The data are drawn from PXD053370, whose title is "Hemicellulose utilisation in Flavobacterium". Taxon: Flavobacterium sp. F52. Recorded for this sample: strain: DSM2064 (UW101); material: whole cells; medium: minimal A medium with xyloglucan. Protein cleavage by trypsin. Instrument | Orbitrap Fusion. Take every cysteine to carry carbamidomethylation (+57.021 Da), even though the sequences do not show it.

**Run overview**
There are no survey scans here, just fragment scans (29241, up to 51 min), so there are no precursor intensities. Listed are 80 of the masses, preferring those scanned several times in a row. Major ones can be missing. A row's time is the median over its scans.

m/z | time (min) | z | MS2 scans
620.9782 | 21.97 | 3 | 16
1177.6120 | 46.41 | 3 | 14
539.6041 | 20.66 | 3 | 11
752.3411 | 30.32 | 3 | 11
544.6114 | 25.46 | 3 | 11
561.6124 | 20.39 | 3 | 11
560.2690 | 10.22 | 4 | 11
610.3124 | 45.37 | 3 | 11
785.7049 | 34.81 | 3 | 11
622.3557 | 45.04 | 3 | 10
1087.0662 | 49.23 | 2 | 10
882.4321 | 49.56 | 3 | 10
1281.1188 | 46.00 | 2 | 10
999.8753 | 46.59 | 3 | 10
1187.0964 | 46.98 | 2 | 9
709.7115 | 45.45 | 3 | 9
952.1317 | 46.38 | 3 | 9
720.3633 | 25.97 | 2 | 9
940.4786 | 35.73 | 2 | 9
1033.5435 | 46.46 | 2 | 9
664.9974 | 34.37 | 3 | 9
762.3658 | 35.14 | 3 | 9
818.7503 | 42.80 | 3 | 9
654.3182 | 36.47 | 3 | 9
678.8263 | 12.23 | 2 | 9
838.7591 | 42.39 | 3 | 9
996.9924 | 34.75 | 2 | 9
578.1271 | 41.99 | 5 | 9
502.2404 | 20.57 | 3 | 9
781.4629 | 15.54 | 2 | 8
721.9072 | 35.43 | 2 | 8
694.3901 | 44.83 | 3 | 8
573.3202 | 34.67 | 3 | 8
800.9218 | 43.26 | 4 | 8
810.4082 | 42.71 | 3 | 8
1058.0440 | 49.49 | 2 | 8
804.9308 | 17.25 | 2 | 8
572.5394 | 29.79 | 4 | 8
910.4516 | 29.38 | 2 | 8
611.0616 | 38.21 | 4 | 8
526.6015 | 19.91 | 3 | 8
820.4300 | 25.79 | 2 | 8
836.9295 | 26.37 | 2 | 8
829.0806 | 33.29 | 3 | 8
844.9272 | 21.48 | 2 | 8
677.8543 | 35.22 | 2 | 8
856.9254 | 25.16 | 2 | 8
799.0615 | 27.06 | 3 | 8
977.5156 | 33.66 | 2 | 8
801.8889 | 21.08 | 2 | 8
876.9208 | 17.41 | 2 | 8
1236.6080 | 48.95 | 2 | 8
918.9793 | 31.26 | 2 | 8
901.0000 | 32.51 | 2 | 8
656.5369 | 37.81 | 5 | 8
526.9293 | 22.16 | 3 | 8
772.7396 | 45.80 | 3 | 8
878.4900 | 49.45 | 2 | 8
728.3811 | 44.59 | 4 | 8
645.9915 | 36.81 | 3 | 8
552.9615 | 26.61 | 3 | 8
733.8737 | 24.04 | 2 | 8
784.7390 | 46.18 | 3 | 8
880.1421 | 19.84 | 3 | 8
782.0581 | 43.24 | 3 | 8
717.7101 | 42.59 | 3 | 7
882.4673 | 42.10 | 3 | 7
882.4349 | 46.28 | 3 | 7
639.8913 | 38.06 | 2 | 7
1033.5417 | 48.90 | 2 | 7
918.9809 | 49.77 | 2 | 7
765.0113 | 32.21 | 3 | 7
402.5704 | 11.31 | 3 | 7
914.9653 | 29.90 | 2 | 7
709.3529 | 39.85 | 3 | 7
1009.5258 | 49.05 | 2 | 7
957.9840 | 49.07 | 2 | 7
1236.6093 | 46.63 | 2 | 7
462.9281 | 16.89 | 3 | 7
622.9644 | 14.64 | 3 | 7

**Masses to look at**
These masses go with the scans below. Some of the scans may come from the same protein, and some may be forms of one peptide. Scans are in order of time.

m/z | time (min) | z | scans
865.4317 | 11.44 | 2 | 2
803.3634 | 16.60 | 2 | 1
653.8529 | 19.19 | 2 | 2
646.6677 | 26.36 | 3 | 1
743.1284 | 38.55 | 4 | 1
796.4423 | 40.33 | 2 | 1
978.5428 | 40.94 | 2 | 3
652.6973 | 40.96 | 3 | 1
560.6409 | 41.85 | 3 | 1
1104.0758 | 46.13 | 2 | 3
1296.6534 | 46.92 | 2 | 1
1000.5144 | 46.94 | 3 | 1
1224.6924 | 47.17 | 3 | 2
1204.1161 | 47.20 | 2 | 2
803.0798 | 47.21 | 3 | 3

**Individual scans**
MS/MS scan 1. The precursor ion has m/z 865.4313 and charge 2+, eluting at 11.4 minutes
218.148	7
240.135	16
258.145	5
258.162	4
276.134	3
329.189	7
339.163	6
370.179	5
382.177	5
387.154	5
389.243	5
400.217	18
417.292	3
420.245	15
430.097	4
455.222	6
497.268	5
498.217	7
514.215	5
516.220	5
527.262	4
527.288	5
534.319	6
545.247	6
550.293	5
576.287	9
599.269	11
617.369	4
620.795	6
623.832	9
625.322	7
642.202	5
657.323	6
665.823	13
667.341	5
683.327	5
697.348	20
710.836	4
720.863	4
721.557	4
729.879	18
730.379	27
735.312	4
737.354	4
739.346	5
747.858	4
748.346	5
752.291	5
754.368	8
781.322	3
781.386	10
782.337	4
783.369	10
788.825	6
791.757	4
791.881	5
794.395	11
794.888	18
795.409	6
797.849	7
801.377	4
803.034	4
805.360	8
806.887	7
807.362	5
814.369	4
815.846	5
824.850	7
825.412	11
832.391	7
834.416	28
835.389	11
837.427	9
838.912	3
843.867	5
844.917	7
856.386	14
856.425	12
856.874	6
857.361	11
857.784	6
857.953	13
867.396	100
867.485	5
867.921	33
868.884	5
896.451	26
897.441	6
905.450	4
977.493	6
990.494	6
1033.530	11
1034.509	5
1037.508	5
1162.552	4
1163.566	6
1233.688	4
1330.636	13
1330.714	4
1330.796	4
Proposed sequence: AAEKPAEGAAPTTDTTAK
How sure: secure, 99%
Runners-up: none close
Labelled peaks:
* 218.148 = y_2
* 240.135 = int(AAP)
* 400.217 = b_4
* 420.245 = y_4
* 497.268 = b_5
* 550.293 = b_6-H2O
* 657.323 = y_14-NH3++
* 665.823 = y_14++
* 697.348 = b_7
* 720.863 = y_15-H2O++
* 729.879 = y_15++
* 730.379 = y_15++ iso1
* 737.354 = y_7
* 747.858 = b_16-H2O++
* 748.346 = b_16-NH3++
* 754.368 = b_8
* 783.369 = b_17-H2O++
* 794.395 = y_16++
* 825.412 = b_9
* 834.416 = y_8
* 856.425 = p-H2O++
* 896.451 = b_10
* 905.450 = y_9
* 1033.530 = y_11
* 1162.552 = y_12
* 1330.636 = y_14

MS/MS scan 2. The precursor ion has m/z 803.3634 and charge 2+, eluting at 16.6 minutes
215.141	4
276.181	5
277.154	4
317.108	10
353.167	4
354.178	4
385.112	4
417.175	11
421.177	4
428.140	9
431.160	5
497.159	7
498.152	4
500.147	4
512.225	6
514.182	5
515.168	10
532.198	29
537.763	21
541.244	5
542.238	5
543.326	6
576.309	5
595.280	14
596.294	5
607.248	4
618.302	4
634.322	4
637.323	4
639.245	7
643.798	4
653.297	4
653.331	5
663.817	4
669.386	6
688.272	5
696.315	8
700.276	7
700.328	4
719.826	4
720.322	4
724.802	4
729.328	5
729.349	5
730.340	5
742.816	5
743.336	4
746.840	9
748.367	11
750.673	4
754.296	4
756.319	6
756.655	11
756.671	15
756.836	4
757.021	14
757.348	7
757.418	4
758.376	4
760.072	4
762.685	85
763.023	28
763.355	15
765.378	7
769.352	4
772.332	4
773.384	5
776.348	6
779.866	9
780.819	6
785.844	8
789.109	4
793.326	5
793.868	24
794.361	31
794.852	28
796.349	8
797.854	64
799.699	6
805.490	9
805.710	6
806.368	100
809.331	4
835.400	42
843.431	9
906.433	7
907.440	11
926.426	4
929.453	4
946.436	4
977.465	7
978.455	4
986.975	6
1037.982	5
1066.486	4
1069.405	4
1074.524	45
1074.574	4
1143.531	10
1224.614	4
Proposed sequence: NTSNDPAASNMN(deam)AVAK
How sure: uncertain, 45%
Runners-up: none close
Labelled peaks:
* 317.108 = int(SND)
* 417.175 = b_4
* 514.182 = b_5-H2O
* 515.168 = b_5-NH3
* 532.198 = b_5
* 537.763 = y_11++
* 595.280 = y_12++
* 634.322 = y_6
* 748.367 = y_7
* 754.296 = b_8-NH3
* 794.361 = p-H2O++
* 794.852 = p-NH3++
* 835.400 = y_8
* 906.433 = y_9
* 977.465 = y_10
* 1074.524 = y_11

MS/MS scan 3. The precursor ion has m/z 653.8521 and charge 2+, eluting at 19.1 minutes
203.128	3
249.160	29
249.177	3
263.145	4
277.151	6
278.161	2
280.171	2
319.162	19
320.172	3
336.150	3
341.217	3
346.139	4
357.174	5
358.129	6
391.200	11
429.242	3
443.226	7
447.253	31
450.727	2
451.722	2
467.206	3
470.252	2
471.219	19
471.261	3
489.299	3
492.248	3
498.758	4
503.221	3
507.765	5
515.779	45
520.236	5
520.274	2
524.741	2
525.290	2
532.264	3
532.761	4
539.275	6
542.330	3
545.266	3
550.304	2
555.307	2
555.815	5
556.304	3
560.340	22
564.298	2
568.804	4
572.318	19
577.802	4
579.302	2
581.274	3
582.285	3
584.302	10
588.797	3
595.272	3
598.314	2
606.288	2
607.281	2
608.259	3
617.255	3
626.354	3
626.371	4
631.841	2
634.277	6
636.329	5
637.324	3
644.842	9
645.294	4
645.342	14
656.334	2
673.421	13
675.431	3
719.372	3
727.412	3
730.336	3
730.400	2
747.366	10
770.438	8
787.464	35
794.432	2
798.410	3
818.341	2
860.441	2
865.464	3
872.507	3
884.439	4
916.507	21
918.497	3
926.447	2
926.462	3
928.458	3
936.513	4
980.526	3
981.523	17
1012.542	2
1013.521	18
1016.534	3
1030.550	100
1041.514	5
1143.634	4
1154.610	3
Proposed sequence: YLNENLIKGDK
How sure: uncertain, 50%
Runners-up: YINENLIKGDK, uncertain, 50%
Labelled peaks under the best match:
* 249.160 = a_2
* 277.151 = b_2
* 319.162 = y_3
* 341.217 = int(NLI)
* 357.174 = int(LNE)
* 391.200 = b_3
* 429.242 = y_4-H2O
* 447.253 = y_4
* 471.219 = int(LNEN)
* 503.221 = b_4-NH3
* 515.779 = y_9++
* 520.236 = b_4
* 542.330 = y_5-H2O
* 560.340 = y_5
* 572.318 = y_10++
* 606.288 = a_5
* 617.255 = b_5-NH3
* 634.277 = b_5
* 644.842 = p-H2O++
* 645.342 = p-NH3++
* 673.421 = y_6
* 719.372 = a_6
* 730.336 = b_6-NH3
* 747.366 = b_6
* 770.438 = y_7-NH3
* 787.464 = y_7
* 860.441 = b_7
* 916.507 = y_8
* 1012.542 = y_9-H2O
* 1013.521 = y_9-NH3
* 1030.550 = y_9
* 1143.634 = y_10

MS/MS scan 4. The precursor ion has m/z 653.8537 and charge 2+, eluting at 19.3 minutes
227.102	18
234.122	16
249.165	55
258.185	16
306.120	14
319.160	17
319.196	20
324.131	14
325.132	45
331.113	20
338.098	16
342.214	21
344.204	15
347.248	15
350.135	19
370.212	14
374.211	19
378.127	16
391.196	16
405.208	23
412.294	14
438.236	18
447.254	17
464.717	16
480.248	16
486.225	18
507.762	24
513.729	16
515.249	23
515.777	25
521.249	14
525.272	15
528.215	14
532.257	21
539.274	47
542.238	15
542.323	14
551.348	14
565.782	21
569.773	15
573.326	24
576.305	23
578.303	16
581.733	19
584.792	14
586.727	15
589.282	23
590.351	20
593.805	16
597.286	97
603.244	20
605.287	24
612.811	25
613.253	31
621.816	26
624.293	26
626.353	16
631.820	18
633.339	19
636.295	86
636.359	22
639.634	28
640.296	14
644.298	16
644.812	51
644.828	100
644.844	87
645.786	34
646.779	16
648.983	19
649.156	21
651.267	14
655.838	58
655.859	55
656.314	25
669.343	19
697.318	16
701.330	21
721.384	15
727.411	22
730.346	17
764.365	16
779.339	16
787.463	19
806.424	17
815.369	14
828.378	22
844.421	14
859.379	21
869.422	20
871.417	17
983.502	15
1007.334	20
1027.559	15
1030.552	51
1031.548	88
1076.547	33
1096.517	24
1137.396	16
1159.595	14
Proposed sequence: YLNENLIKGDK
How sure: uncertain, 45%
Runners-up: YINENLIKGDK, uncertain, 45%
Labelled peaks under the best match:
* 319.160 = y_3
* 391.196 = b_3
* 447.254 = y_4
* 515.777 = y_9++
* 542.323 = y_5-H2O
* 644.844 = p-H2O++
* 787.463 = y_7
* 1027.559 = b_9-H2O
* 1030.552 = y_9

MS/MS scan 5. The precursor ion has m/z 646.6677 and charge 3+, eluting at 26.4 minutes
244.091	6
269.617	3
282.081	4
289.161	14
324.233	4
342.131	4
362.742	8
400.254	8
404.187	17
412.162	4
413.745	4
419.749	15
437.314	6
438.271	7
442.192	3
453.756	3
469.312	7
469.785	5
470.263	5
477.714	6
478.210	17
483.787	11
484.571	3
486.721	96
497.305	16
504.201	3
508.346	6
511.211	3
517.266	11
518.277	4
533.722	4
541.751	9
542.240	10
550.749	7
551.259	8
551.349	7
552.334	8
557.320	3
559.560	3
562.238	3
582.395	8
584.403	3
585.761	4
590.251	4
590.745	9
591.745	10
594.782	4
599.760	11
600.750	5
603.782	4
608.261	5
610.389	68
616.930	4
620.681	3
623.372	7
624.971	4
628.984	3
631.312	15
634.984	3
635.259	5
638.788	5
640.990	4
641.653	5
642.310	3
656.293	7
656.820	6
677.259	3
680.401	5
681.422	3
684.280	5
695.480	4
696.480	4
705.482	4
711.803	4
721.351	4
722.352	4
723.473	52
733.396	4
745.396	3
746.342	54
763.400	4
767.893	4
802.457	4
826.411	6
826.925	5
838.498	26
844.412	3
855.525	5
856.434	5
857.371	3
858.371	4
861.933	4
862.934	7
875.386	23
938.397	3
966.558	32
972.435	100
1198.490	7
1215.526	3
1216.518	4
Proposed sequence: SKAPILIDQPEDNLDNR
How sure: secure, 99%
Runners-up: none close
Labelled peaks:
* 244.091 = int(DQ)
* 289.161 = y_2
* 404.187 = y_3
* 419.749 = b_8++
* 469.312 = a_5
* 470.263 = int(LIDQ)
* 477.714 = y_8-H2O++
* 478.210 = y_8-NH3++
* 483.787 = b_9++
* 486.721 = y_8++
* 497.305 = b_5
* 517.266 = y_4
* 541.751 = y_9-H2O++
* 542.240 = y_9-NH3++
* 550.749 = y_9++
* 552.334 = int(PILID)
* 582.395 = a_6
* 608.261 = y_10++
* 610.389 = b_6
* 631.312 = y_5
* 640.990 = p-NH3+++
* 656.293 = y_11-NH3++
* 684.280 = int(PEDNLD)
* 695.480 = a_7
* 721.351 = y_12++
* 723.473 = b_7
* 746.342 = y_6
* 826.411 = y_14++
* 838.498 = b_8
* 857.371 = y_7-H2O
* 861.933 = y_15++
* 875.386 = y_7
* 966.558 = b_9
* 972.435 = y_8
* 1198.490 = y_10-NH3
* 1215.526 = y_10

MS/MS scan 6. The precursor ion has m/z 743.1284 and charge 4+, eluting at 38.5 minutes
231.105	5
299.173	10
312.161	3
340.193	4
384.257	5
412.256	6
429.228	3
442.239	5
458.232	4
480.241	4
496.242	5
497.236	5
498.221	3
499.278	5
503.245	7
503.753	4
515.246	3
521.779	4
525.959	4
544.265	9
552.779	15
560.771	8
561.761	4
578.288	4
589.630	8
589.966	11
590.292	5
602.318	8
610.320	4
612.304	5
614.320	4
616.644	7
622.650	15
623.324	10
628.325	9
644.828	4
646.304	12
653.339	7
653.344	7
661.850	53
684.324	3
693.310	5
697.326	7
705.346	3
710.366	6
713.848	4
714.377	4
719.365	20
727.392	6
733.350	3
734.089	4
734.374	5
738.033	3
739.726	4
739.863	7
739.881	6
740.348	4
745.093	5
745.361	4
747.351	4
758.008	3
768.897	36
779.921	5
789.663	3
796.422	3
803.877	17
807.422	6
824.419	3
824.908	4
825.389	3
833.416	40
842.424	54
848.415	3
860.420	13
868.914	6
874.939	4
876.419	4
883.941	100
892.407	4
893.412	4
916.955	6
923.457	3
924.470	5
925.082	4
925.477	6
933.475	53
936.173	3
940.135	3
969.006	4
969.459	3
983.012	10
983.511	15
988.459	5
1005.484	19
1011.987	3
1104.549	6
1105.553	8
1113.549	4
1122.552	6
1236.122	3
Proposed sequence: IANLSEVDYVVTEVDPSDEKLQSYKK
How sure: secure, 99%
Runners-up: none close
Labelled peaks:
* 299.173 = b_3
* 384.257 = a_4
* 412.256 = b_4
* 499.278 = b_5
* 589.630 = y_15+++
* 589.966 = y_15+++ iso1
* 610.320 = b_6-H2O
* 622.650 = y_16+++
* 628.325 = b_6
* 653.339 = y_11-NH3++
* 661.850 = y_11++
* 710.366 = b_7-NH3
* 719.365 = y_12++
* 727.392 = b_7
* 768.897 = y_13++
* 824.419 = y_21+++
* 824.908 = y_14-NH3++
* 825.389 = b_8-NH3
* 833.416 = y_14++
* 842.424 = b_8
* 874.939 = y_15-H2O++
* 883.941 = y_15++
* 924.470 = y_16-H2O++
* 933.475 = y_16++
* 983.012 = y_17++
* 983.511 = y_17++ iso1
* 988.459 = b_9-NH3
* 1005.484 = b_9
* 1104.549 = b_10
* 1105.553 = b_10 iso1
* 1113.549 = y_19-NH3++
* 1236.122 = y_21++

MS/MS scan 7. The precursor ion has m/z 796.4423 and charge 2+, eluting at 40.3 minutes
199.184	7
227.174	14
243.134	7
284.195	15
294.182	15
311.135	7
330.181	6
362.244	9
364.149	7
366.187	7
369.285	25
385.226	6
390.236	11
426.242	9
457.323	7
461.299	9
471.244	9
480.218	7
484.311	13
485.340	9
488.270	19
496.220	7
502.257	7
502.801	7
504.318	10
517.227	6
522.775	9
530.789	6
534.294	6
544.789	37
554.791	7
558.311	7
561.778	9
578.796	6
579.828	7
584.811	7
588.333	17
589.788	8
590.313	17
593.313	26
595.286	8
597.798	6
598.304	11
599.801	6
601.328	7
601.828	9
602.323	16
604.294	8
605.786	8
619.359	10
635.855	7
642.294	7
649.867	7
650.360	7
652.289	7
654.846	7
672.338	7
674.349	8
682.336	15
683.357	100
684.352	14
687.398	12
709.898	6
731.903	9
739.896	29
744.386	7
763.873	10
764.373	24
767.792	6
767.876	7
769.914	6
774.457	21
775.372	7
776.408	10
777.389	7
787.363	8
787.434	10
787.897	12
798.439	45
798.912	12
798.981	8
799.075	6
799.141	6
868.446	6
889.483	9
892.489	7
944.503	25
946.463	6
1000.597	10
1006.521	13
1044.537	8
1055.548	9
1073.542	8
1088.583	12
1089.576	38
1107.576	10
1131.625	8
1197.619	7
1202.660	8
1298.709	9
Proposed sequence: LLYAEIDRNPLFK
How sure: secure, 99%
Runners-up: none close
Labelled peaks:
* 199.184 = a_2
* 227.174 = b_2
* 294.182 = y_2
* 362.244 = a_3
* 364.149 = int(YAE)
* 390.236 = b_3
* 504.318 = y_4
* 544.789 = b_9++
* 584.811 = b_10-NH3++
* 590.313 = b_5
* 593.313 = b_10++
* 601.328 = y_5-NH3
* 601.828 = y_10++
* 649.867 = b_11++
* 674.349 = y_11-H2O++
* 683.357 = y_11++
* 739.896 = y_12++
* 774.457 = y_6
* 787.434 = p-H2O++
* 889.483 = y_7
* 1088.583 = b_9
* 1131.625 = y_9
* 1202.660 = y_10
* 1298.709 = b_11

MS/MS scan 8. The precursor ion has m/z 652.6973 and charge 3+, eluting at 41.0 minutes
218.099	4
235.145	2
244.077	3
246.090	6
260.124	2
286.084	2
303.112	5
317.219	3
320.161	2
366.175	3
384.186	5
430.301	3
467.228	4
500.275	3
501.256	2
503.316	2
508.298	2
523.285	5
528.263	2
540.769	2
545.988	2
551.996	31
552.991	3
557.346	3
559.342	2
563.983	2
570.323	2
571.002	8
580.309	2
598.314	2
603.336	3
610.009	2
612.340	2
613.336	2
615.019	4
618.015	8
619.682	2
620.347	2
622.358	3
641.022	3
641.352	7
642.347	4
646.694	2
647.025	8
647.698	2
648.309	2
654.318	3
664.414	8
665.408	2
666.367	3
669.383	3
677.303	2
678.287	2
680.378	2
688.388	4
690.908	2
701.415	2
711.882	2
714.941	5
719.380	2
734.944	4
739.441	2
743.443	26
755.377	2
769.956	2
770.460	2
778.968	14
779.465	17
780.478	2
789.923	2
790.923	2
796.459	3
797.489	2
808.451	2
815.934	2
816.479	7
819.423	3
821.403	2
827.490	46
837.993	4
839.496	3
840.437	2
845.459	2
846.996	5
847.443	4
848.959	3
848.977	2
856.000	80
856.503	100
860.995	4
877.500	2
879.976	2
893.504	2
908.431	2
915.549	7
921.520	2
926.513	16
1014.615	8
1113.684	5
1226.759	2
Proposed sequence: NMGPAGTTLVVVKEEILGK
How sure: secure, 99%
Runners-up: none close
Labelled peaks:
* 246.090 = b_2
* 260.124 = int(GTT)
* 286.084 = b_3-NH3
* 303.112 = b_3
* 317.219 = y_3
* 430.301 = y_4
* 551.996 = y_16+++
* 557.346 = y_10++
* 559.342 = y_5
* 571.002 = y_17+++
* 646.694 = p-H2O+++
* 647.025 = p-NH3+++
* 664.414 = y_12++
* 688.388 = y_6
* 714.941 = y_13++
* 743.443 = y_14++
* 755.377 = b_15-NH3++
* 769.956 = y_15-H2O++
* 770.460 = y_15-H2O++ iso1
* 778.968 = y_15++
* 779.465 = y_15++ iso1
* 816.479 = y_7
* 827.490 = y_16++
* 846.996 = y_17-H2O++
* 856.000 = y_17++
* 856.503 = y_17++ iso1
* 915.549 = y_8
* 921.520 = y_18++
* 1014.615 = y_9
* 1113.684 = y_10
* 1226.759 = y_11

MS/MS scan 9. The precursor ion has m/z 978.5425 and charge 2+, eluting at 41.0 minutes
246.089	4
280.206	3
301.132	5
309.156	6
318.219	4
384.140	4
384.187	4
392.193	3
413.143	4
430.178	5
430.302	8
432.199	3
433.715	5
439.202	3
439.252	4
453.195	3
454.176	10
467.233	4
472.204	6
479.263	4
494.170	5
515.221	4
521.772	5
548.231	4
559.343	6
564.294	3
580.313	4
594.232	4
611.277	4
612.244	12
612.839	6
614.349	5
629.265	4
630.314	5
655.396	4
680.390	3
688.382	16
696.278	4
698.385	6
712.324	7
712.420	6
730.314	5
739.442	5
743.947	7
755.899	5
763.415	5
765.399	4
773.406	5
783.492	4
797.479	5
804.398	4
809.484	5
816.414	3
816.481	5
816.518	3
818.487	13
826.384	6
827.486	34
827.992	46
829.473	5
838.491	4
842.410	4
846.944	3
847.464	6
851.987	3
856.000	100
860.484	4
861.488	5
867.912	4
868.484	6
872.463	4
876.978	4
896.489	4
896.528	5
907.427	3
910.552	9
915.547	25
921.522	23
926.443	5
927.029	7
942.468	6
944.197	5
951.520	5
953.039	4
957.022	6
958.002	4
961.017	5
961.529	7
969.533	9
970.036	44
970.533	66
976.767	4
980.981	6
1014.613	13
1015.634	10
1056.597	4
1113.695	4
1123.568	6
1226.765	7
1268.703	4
Same neutral mass as scan 8, in a different charge state and at about the same time. Shared peaks include scan 8's y_7, y_8, y_9, y_10, y_11, y_16++, y_17++ and y_18++.
Proposed sequence: NMGPAGTTLVVVKEEILGK
How sure: secure, 99%
Runners-up: none close
Labelled peaks:
* 246.089 = b_2
* 430.302 = y_4
* 453.195 = b_5-H2O
* 454.176 = b_5-NH3
* 559.343 = y_5
* 612.244 = b_7-NH3
* 629.265 = b_7
* 688.382 = y_6
* 730.314 = b_8
* 816.481 = y_7
* 818.487 = y_16-H2O++
* 827.486 = y_16++
* 827.992 = y_16++ iso1
* 856.000 = y_17++
* 876.978 = b_17++
* 896.489 = b_18-H2O++
* 915.547 = y_8
* 921.522 = y_18++
* 942.468 = b_10
* 969.533 = p-H2O++
* 970.036 = p-NH3++
* 970.533 = p-NH3++ iso1
* 1014.613 = y_9
* 1113.695 = y_10
* 1123.568 = b_12-NH3
* 1226.765 = y_11
* 1268.703 = b_13

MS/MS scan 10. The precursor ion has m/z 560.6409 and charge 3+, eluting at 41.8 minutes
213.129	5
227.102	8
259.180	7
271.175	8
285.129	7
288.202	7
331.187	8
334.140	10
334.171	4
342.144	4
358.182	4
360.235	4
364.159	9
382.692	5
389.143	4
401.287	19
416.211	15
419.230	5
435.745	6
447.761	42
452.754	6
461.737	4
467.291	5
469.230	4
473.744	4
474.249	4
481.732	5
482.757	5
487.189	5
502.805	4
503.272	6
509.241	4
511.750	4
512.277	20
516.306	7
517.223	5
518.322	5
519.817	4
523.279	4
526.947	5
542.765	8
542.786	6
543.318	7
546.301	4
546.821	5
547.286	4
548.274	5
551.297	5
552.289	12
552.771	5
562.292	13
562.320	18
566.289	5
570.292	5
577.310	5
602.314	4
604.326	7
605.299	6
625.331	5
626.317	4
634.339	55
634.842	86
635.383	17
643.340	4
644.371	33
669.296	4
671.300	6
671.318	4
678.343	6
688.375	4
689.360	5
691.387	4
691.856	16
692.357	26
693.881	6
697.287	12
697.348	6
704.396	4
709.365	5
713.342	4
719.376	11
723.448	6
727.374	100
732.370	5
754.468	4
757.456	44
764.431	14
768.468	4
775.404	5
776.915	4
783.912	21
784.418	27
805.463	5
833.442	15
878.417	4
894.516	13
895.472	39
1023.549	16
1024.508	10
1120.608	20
Proposed sequence: LLADFPEHLQDILR
How sure: secure, 99%
Runners-up: none close
Labelled peaks:
* 227.102 = int(PE)
* 271.175 = y_2-NH3
* 288.202 = y_2
* 334.140 = int(ADF)
* 364.159 = int(PEH)
* 401.287 = y_3
* 447.761 = y_7++
* 503.272 = y_8-H2O++
* 512.277 = y_8++
* 516.306 = y_4
* 552.289 = y_9-NH3++
* 605.299 = int(PEHLQ)
* 625.331 = y_10-H2O++
* 634.339 = y_10++
* 644.371 = y_5
* 691.856 = y_11++
* 692.357 = y_11++ iso1
* 727.374 = y_12++
* 757.456 = y_6
* 775.404 = y_13-NH3++
* 783.912 = y_13++
* 784.418 = y_13++ iso1
* 894.516 = y_7
* 1023.549 = y_8
* 1120.608 = y_9

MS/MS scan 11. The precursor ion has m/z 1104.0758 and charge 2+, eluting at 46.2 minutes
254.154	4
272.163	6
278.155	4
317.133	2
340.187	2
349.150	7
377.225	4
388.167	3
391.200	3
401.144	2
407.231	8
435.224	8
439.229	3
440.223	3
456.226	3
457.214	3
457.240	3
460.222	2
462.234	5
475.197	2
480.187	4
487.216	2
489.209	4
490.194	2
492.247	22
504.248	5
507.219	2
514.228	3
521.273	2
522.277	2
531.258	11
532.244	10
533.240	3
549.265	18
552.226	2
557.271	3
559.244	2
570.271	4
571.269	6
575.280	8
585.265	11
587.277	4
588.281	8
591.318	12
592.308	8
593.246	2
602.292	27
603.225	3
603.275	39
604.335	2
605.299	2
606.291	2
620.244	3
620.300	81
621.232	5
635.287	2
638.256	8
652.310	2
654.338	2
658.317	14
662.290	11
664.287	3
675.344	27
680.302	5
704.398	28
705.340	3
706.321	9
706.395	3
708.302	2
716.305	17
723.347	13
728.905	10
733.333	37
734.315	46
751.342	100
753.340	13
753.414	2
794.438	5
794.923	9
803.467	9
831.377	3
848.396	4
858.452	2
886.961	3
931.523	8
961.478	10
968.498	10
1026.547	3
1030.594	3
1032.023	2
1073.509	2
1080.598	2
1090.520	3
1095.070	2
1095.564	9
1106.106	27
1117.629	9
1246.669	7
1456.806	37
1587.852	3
Proposed sequence: ASIYNAMPIESVQVLVDVMK
How sure: secure, 99%
Runners-up: none close
Labelled peaks:
* 272.163 = b_3
* 278.155 = y_2
* 340.187 = int(PIE)
* 349.150 = int(YNA)
* 377.225 = y_3
* 407.231 = a_4
* 435.224 = b_4
* 462.234 = int(IYNA)
* 480.187 = int(YNAM)
* 492.247 = y_4
* 521.273 = a_5
* 531.258 = b_5-H2O
* 532.244 = b_5-NH3
* 549.265 = b_5
* 591.318 = y_5
* 592.308 = a_6
* 602.292 = b_6-H2O
* 603.275 = b_6-NH3
* 620.300 = b_6
* 704.398 = y_6
* 723.347 = a_7
* 728.905 = y_13++
* 733.333 = b_7-H2O
* 734.315 = b_7-NH3
* 751.342 = b_7
* 803.467 = y_7
* 831.377 = b_8-NH3
* 848.396 = b_8
* 886.961 = y_16++
* 931.523 = y_8
* 961.478 = b_9
* 968.498 = y_17++
* 1030.594 = y_9
* 1090.520 = b_10
* 1095.070 = p-H2O++
* 1095.564 = p-NH3++
* 1117.629 = y_10
* 1246.669 = y_11
* 1456.806 = y_13
* 1587.852 = y_14

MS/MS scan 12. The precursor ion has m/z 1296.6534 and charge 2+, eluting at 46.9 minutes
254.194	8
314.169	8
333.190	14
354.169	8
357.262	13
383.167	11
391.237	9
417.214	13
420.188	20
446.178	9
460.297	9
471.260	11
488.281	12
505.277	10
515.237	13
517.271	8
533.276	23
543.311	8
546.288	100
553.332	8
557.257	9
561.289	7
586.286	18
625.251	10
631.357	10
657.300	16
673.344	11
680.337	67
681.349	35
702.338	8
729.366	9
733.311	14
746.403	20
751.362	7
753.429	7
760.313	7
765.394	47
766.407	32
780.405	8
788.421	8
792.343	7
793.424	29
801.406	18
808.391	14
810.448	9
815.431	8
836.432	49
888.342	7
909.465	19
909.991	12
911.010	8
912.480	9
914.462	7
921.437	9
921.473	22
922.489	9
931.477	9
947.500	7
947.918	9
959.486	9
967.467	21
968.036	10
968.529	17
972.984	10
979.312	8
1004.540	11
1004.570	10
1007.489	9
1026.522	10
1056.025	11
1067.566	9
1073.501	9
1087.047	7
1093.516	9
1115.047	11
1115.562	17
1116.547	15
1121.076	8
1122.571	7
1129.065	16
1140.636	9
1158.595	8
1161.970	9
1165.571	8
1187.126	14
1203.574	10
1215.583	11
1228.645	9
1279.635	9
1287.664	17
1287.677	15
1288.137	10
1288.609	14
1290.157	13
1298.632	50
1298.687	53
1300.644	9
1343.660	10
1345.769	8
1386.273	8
Proposed sequence: GYQALFLQGGASTAFLMAPYNLMK
How sure: secure, 99%
Runners-up: none close
Labelled peaks:
* 391.237 = y_3
* 420.188 = b_4
* 505.277 = y_4
* 533.276 = b_5
* 680.337 = b_6
* 765.394 = y_6
* 793.424 = b_7
* 836.432 = y_7
* 921.473 = b_8
* 967.467 = y_8
* 1087.047 = y_20++
* 1122.571 = y_21++
* 1287.664 = p-H2O++
* 1288.137 = p-NH3++
* 1298.687 = y_11

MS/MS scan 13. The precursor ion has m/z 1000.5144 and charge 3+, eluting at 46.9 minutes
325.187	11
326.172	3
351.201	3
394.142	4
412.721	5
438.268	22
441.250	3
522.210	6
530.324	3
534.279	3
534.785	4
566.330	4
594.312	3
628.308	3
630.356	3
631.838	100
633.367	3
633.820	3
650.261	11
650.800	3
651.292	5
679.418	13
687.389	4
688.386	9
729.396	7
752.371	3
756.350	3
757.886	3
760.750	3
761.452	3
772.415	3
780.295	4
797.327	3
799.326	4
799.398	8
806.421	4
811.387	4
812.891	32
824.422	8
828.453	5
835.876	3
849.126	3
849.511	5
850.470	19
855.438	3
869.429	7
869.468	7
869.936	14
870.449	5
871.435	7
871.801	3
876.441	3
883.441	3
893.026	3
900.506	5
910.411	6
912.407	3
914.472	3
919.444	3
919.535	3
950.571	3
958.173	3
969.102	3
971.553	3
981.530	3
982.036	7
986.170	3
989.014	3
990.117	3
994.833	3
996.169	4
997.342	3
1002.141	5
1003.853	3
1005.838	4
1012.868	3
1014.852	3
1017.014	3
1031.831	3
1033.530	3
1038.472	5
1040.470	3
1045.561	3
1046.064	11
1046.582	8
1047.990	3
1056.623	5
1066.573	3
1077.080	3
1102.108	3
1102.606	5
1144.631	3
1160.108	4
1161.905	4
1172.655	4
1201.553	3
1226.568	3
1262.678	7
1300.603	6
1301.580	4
Proposed sequence: MDFQQFLQYVPNLIPVELPAETAHAK
How sure: probable, 90%
Runners-up: none close
Labelled peaks:
* 325.187 = int(PNL)
* 326.172 = int(PVE)
* 394.142 = b_3
* 412.721 = y_8++
* 438.268 = int(PNLI)
* 522.210 = b_4
* 631.838 = y_12++
* 650.261 = b_5
* 688.386 = y_13++
* 780.295 = b_6-NH3
* 797.327 = b_6
* 806.421 = y_8-H2O
* 824.422 = y_8
* 850.470 = y_16++
* 869.468 = y_23+++
* 910.411 = b_7
* 981.530 = y_18++
* 982.036 = y_18++ iso1
* 994.833 = p-NH3+++
* 1038.472 = b_8
* 1045.561 = y_19++
* 1066.573 = y_10
* 1102.108 = y_20++
* 1102.606 = y_20++ iso1
* 1201.553 = b_9
* 1262.678 = y_12
* 1300.603 = b_10
Another precursor seems to contribute: GNIPIAIVATAGTTDFGNIDPLSEISVLAK/3 at m/z 999.87, with b_6 566.330, b_7 679.418, b_10 950.571, y_10 1056.623

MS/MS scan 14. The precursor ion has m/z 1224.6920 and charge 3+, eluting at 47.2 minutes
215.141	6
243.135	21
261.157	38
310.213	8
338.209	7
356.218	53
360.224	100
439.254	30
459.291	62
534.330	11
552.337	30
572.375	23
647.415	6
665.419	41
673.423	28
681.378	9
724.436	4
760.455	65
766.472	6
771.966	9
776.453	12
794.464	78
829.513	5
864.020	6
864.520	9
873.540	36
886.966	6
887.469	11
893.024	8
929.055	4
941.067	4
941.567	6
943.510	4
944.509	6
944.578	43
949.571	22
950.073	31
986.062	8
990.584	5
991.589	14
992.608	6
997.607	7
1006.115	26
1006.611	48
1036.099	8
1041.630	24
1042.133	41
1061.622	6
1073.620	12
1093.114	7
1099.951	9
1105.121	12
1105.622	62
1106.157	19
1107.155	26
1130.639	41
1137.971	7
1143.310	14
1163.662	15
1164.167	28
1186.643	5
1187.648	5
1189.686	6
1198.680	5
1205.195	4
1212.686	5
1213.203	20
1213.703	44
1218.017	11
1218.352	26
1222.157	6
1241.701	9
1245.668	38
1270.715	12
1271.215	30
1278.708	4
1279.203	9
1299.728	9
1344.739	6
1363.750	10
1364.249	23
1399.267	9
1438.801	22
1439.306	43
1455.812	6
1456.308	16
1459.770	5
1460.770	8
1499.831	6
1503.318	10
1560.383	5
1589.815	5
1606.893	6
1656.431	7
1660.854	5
Proposed sequence: unassigned
Seems to contain ions of: ELLPVLEPVAQSGKPLLIIAEDVDGEALSTLVVNK/3 at m/z 1224.02, with b_2 243.135, y_2 261.157, b_3 356.218, y_3 360.224, y_4 459.291, b_5 552.337, y_5 572.375, b_6 665.419, y_6 673.423, y_7 760.455, b_7 794.464, y_8 873.540, y_9 944.578, b_9 990.584, b_10 1061.622, y_10 1073.620, y_11 1130.639, b_11 1189.686, y_12 1245.668, y_13 1344.739, y_14 1459.770

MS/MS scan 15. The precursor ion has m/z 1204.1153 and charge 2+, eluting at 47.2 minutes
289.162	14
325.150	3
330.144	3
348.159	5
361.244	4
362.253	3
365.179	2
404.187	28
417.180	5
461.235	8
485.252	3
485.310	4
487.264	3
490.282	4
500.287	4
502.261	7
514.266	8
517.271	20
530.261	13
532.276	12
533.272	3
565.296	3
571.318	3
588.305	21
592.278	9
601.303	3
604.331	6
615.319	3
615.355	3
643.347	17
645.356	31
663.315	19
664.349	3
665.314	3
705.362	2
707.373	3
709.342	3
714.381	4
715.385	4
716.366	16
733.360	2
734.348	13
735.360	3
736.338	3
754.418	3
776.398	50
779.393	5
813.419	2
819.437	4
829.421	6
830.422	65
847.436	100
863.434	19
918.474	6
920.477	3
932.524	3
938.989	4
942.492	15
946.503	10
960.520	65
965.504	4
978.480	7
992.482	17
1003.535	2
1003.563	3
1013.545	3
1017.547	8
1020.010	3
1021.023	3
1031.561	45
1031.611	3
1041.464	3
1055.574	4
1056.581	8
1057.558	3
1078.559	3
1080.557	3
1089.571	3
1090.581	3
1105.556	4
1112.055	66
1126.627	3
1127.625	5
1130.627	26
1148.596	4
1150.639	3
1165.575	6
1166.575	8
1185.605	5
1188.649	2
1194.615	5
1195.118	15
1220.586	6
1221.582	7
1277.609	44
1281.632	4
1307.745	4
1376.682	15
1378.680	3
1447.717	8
Proposed sequence: AIPSYLMAIAVGDIEFQAIDNR
How sure: secure, 99%
Runners-up: none close
Labelled peaks:
* 289.162 = y_2
* 404.187 = y_3
* 461.235 = int(IPSY)
* 514.266 = b_5-H2O
* 517.271 = y_4
* 532.276 = b_5
* 588.305 = y_5
* 592.278 = int(PSYLM)
* 645.356 = b_6
* 663.315 = int(PSYLMA)
* 716.366 = y_6
* 776.398 = b_7
* 819.437 = a_8
* 829.421 = b_8-H2O
* 847.436 = b_8
* 863.434 = y_7
* 932.524 = a_9
* 960.520 = b_9
* 992.482 = y_8
* 1003.563 = a_10
* 1013.545 = b_10-H2O
* 1020.010 = y_18++
* 1031.561 = b_10
* 1105.556 = y_9
* 1112.055 = y_20++
* 1130.627 = b_11
* 1195.118 = p-H2O++
* 1220.586 = y_10
* 1221.582 = y_10 iso1
* 1277.609 = y_11
* 1376.682 = y_12
* 1447.717 = y_13
Another precursor seems to contribute: EVMGILADLLANSTFPENELTK/2 at m/z 1203.12, with y_3 361.244, b_4 417.180, y_4 490.282, b_5 530.261, y_5 604.331, b_6 643.347, b_7 714.381, y_7 830.422, b_9 942.492, b_10 1055.574, y_10 1165.575

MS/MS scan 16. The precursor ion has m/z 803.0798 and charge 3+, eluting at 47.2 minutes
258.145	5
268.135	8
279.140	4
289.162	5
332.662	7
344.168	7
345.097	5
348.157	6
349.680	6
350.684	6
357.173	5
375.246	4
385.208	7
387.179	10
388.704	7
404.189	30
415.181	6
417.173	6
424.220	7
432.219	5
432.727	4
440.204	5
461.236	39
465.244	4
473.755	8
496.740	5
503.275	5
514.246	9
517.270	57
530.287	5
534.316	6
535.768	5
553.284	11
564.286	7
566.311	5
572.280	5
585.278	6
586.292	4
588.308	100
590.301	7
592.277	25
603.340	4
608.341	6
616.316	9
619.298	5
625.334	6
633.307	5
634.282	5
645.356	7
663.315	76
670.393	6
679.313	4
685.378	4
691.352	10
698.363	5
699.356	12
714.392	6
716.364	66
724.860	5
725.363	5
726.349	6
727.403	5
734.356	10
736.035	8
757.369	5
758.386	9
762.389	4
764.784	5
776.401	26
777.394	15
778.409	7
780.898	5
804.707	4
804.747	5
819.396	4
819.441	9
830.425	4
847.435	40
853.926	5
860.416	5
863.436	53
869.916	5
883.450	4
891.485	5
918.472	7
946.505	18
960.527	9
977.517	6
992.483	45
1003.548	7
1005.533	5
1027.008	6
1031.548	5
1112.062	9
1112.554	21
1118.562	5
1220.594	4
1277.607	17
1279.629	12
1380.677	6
The same neutral mass as scan 15, at another charge and at about the same time. The peaks in common include that scan's y_4, y_5, y_6, y_7, y_8, y_10, y_11 and y_20++.
Proposed sequence: AIPSYLMAIAVGDIEFQAIDNR
How sure: secure, 99%
Runners-up: none close
Labelled peaks:
* 289.162 = y_2
* 348.157 = int(PSY)
* 349.680 = y_6-H2O++
* 385.208 = int(VGDI)
* 404.189 = y_3
* 415.181 = int(GDIE)
* 432.219 = y_7++
* 461.236 = int(IPSY)
* 496.740 = y_8++
* 517.270 = y_4
* 553.284 = y_9++
* 588.308 = y_5
* 592.277 = int(PSYLM)
* 645.356 = b_6
* 663.315 = int(PSYLMA)
* 698.363 = y_6-H2O
* 716.364 = y_6
* 758.386 = b_7-H2O
* 776.401 = b_7
* 780.898 = y_14++
* 819.441 = a_8
* 847.435 = b_8
* 863.436 = y_7
* 960.527 = b_9
* 992.483 = y_8
* 1031.548 = b_10
* 1112.062 = y_20++
* 1220.594 = y_10
* 1277.607 = y_11

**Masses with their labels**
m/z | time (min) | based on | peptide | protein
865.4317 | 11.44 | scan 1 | AAEKPAEGAAPTTDTTAK | -
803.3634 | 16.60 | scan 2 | NTSNDPAASNMN(deam)AVAK (only a guess) | -
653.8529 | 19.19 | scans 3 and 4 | YLNENLIKGDK (I or L uncertain) | Aminopeptidase N (A0A444W3V1)
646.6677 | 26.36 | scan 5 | SKAPILIDQPEDNLDNR | -
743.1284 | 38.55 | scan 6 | IANLSEVDYVVTEVDPSDEKLQSYKK | -
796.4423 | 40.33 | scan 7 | LLYAEIDRNPLFK | serC
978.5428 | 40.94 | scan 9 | NMGPAGTTLVVVKEEILGK | serC
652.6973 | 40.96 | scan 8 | NMGPAGTTLVVVKEEILGK | serC
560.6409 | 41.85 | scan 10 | LLADFPEHLQDILR | -
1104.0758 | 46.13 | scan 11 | ASIYNAMPIESVQVLVDVMK | serC
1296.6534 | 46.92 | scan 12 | GYQALFLQGGASTAFLMAPYNLMK | serC
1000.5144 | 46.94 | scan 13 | MDFQQFLQYVPNLIPVELPAETAHAK | -
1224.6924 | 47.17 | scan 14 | unknown | -
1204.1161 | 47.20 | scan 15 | AIPSYLMAIAVGDIEFQAIDNR | Aminopeptidase N (A0A444W3V1)
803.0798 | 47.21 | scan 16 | AIPSYLMAIAVGDIEFQAIDNR | Aminopeptidase N (A0A444W3V1)

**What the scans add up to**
- Scans 3, 4, 15 and 16: 2 peptides of Aminopeptidase N (NU08_1148, A0A444W3V1, Flavobacterium anhuiense). These scans cover residues 211-232 and 441-451 of its 615 residues.
- Scans 7, 8, 9, 11 and 12: 4 peptides of Phosphoserine aminotransferase (serC, A0A444VUA8, Flavobacterium anhuiense). These scans cover residues 66-89, 194-212, 270-282 and 331-350 of its 356 residues.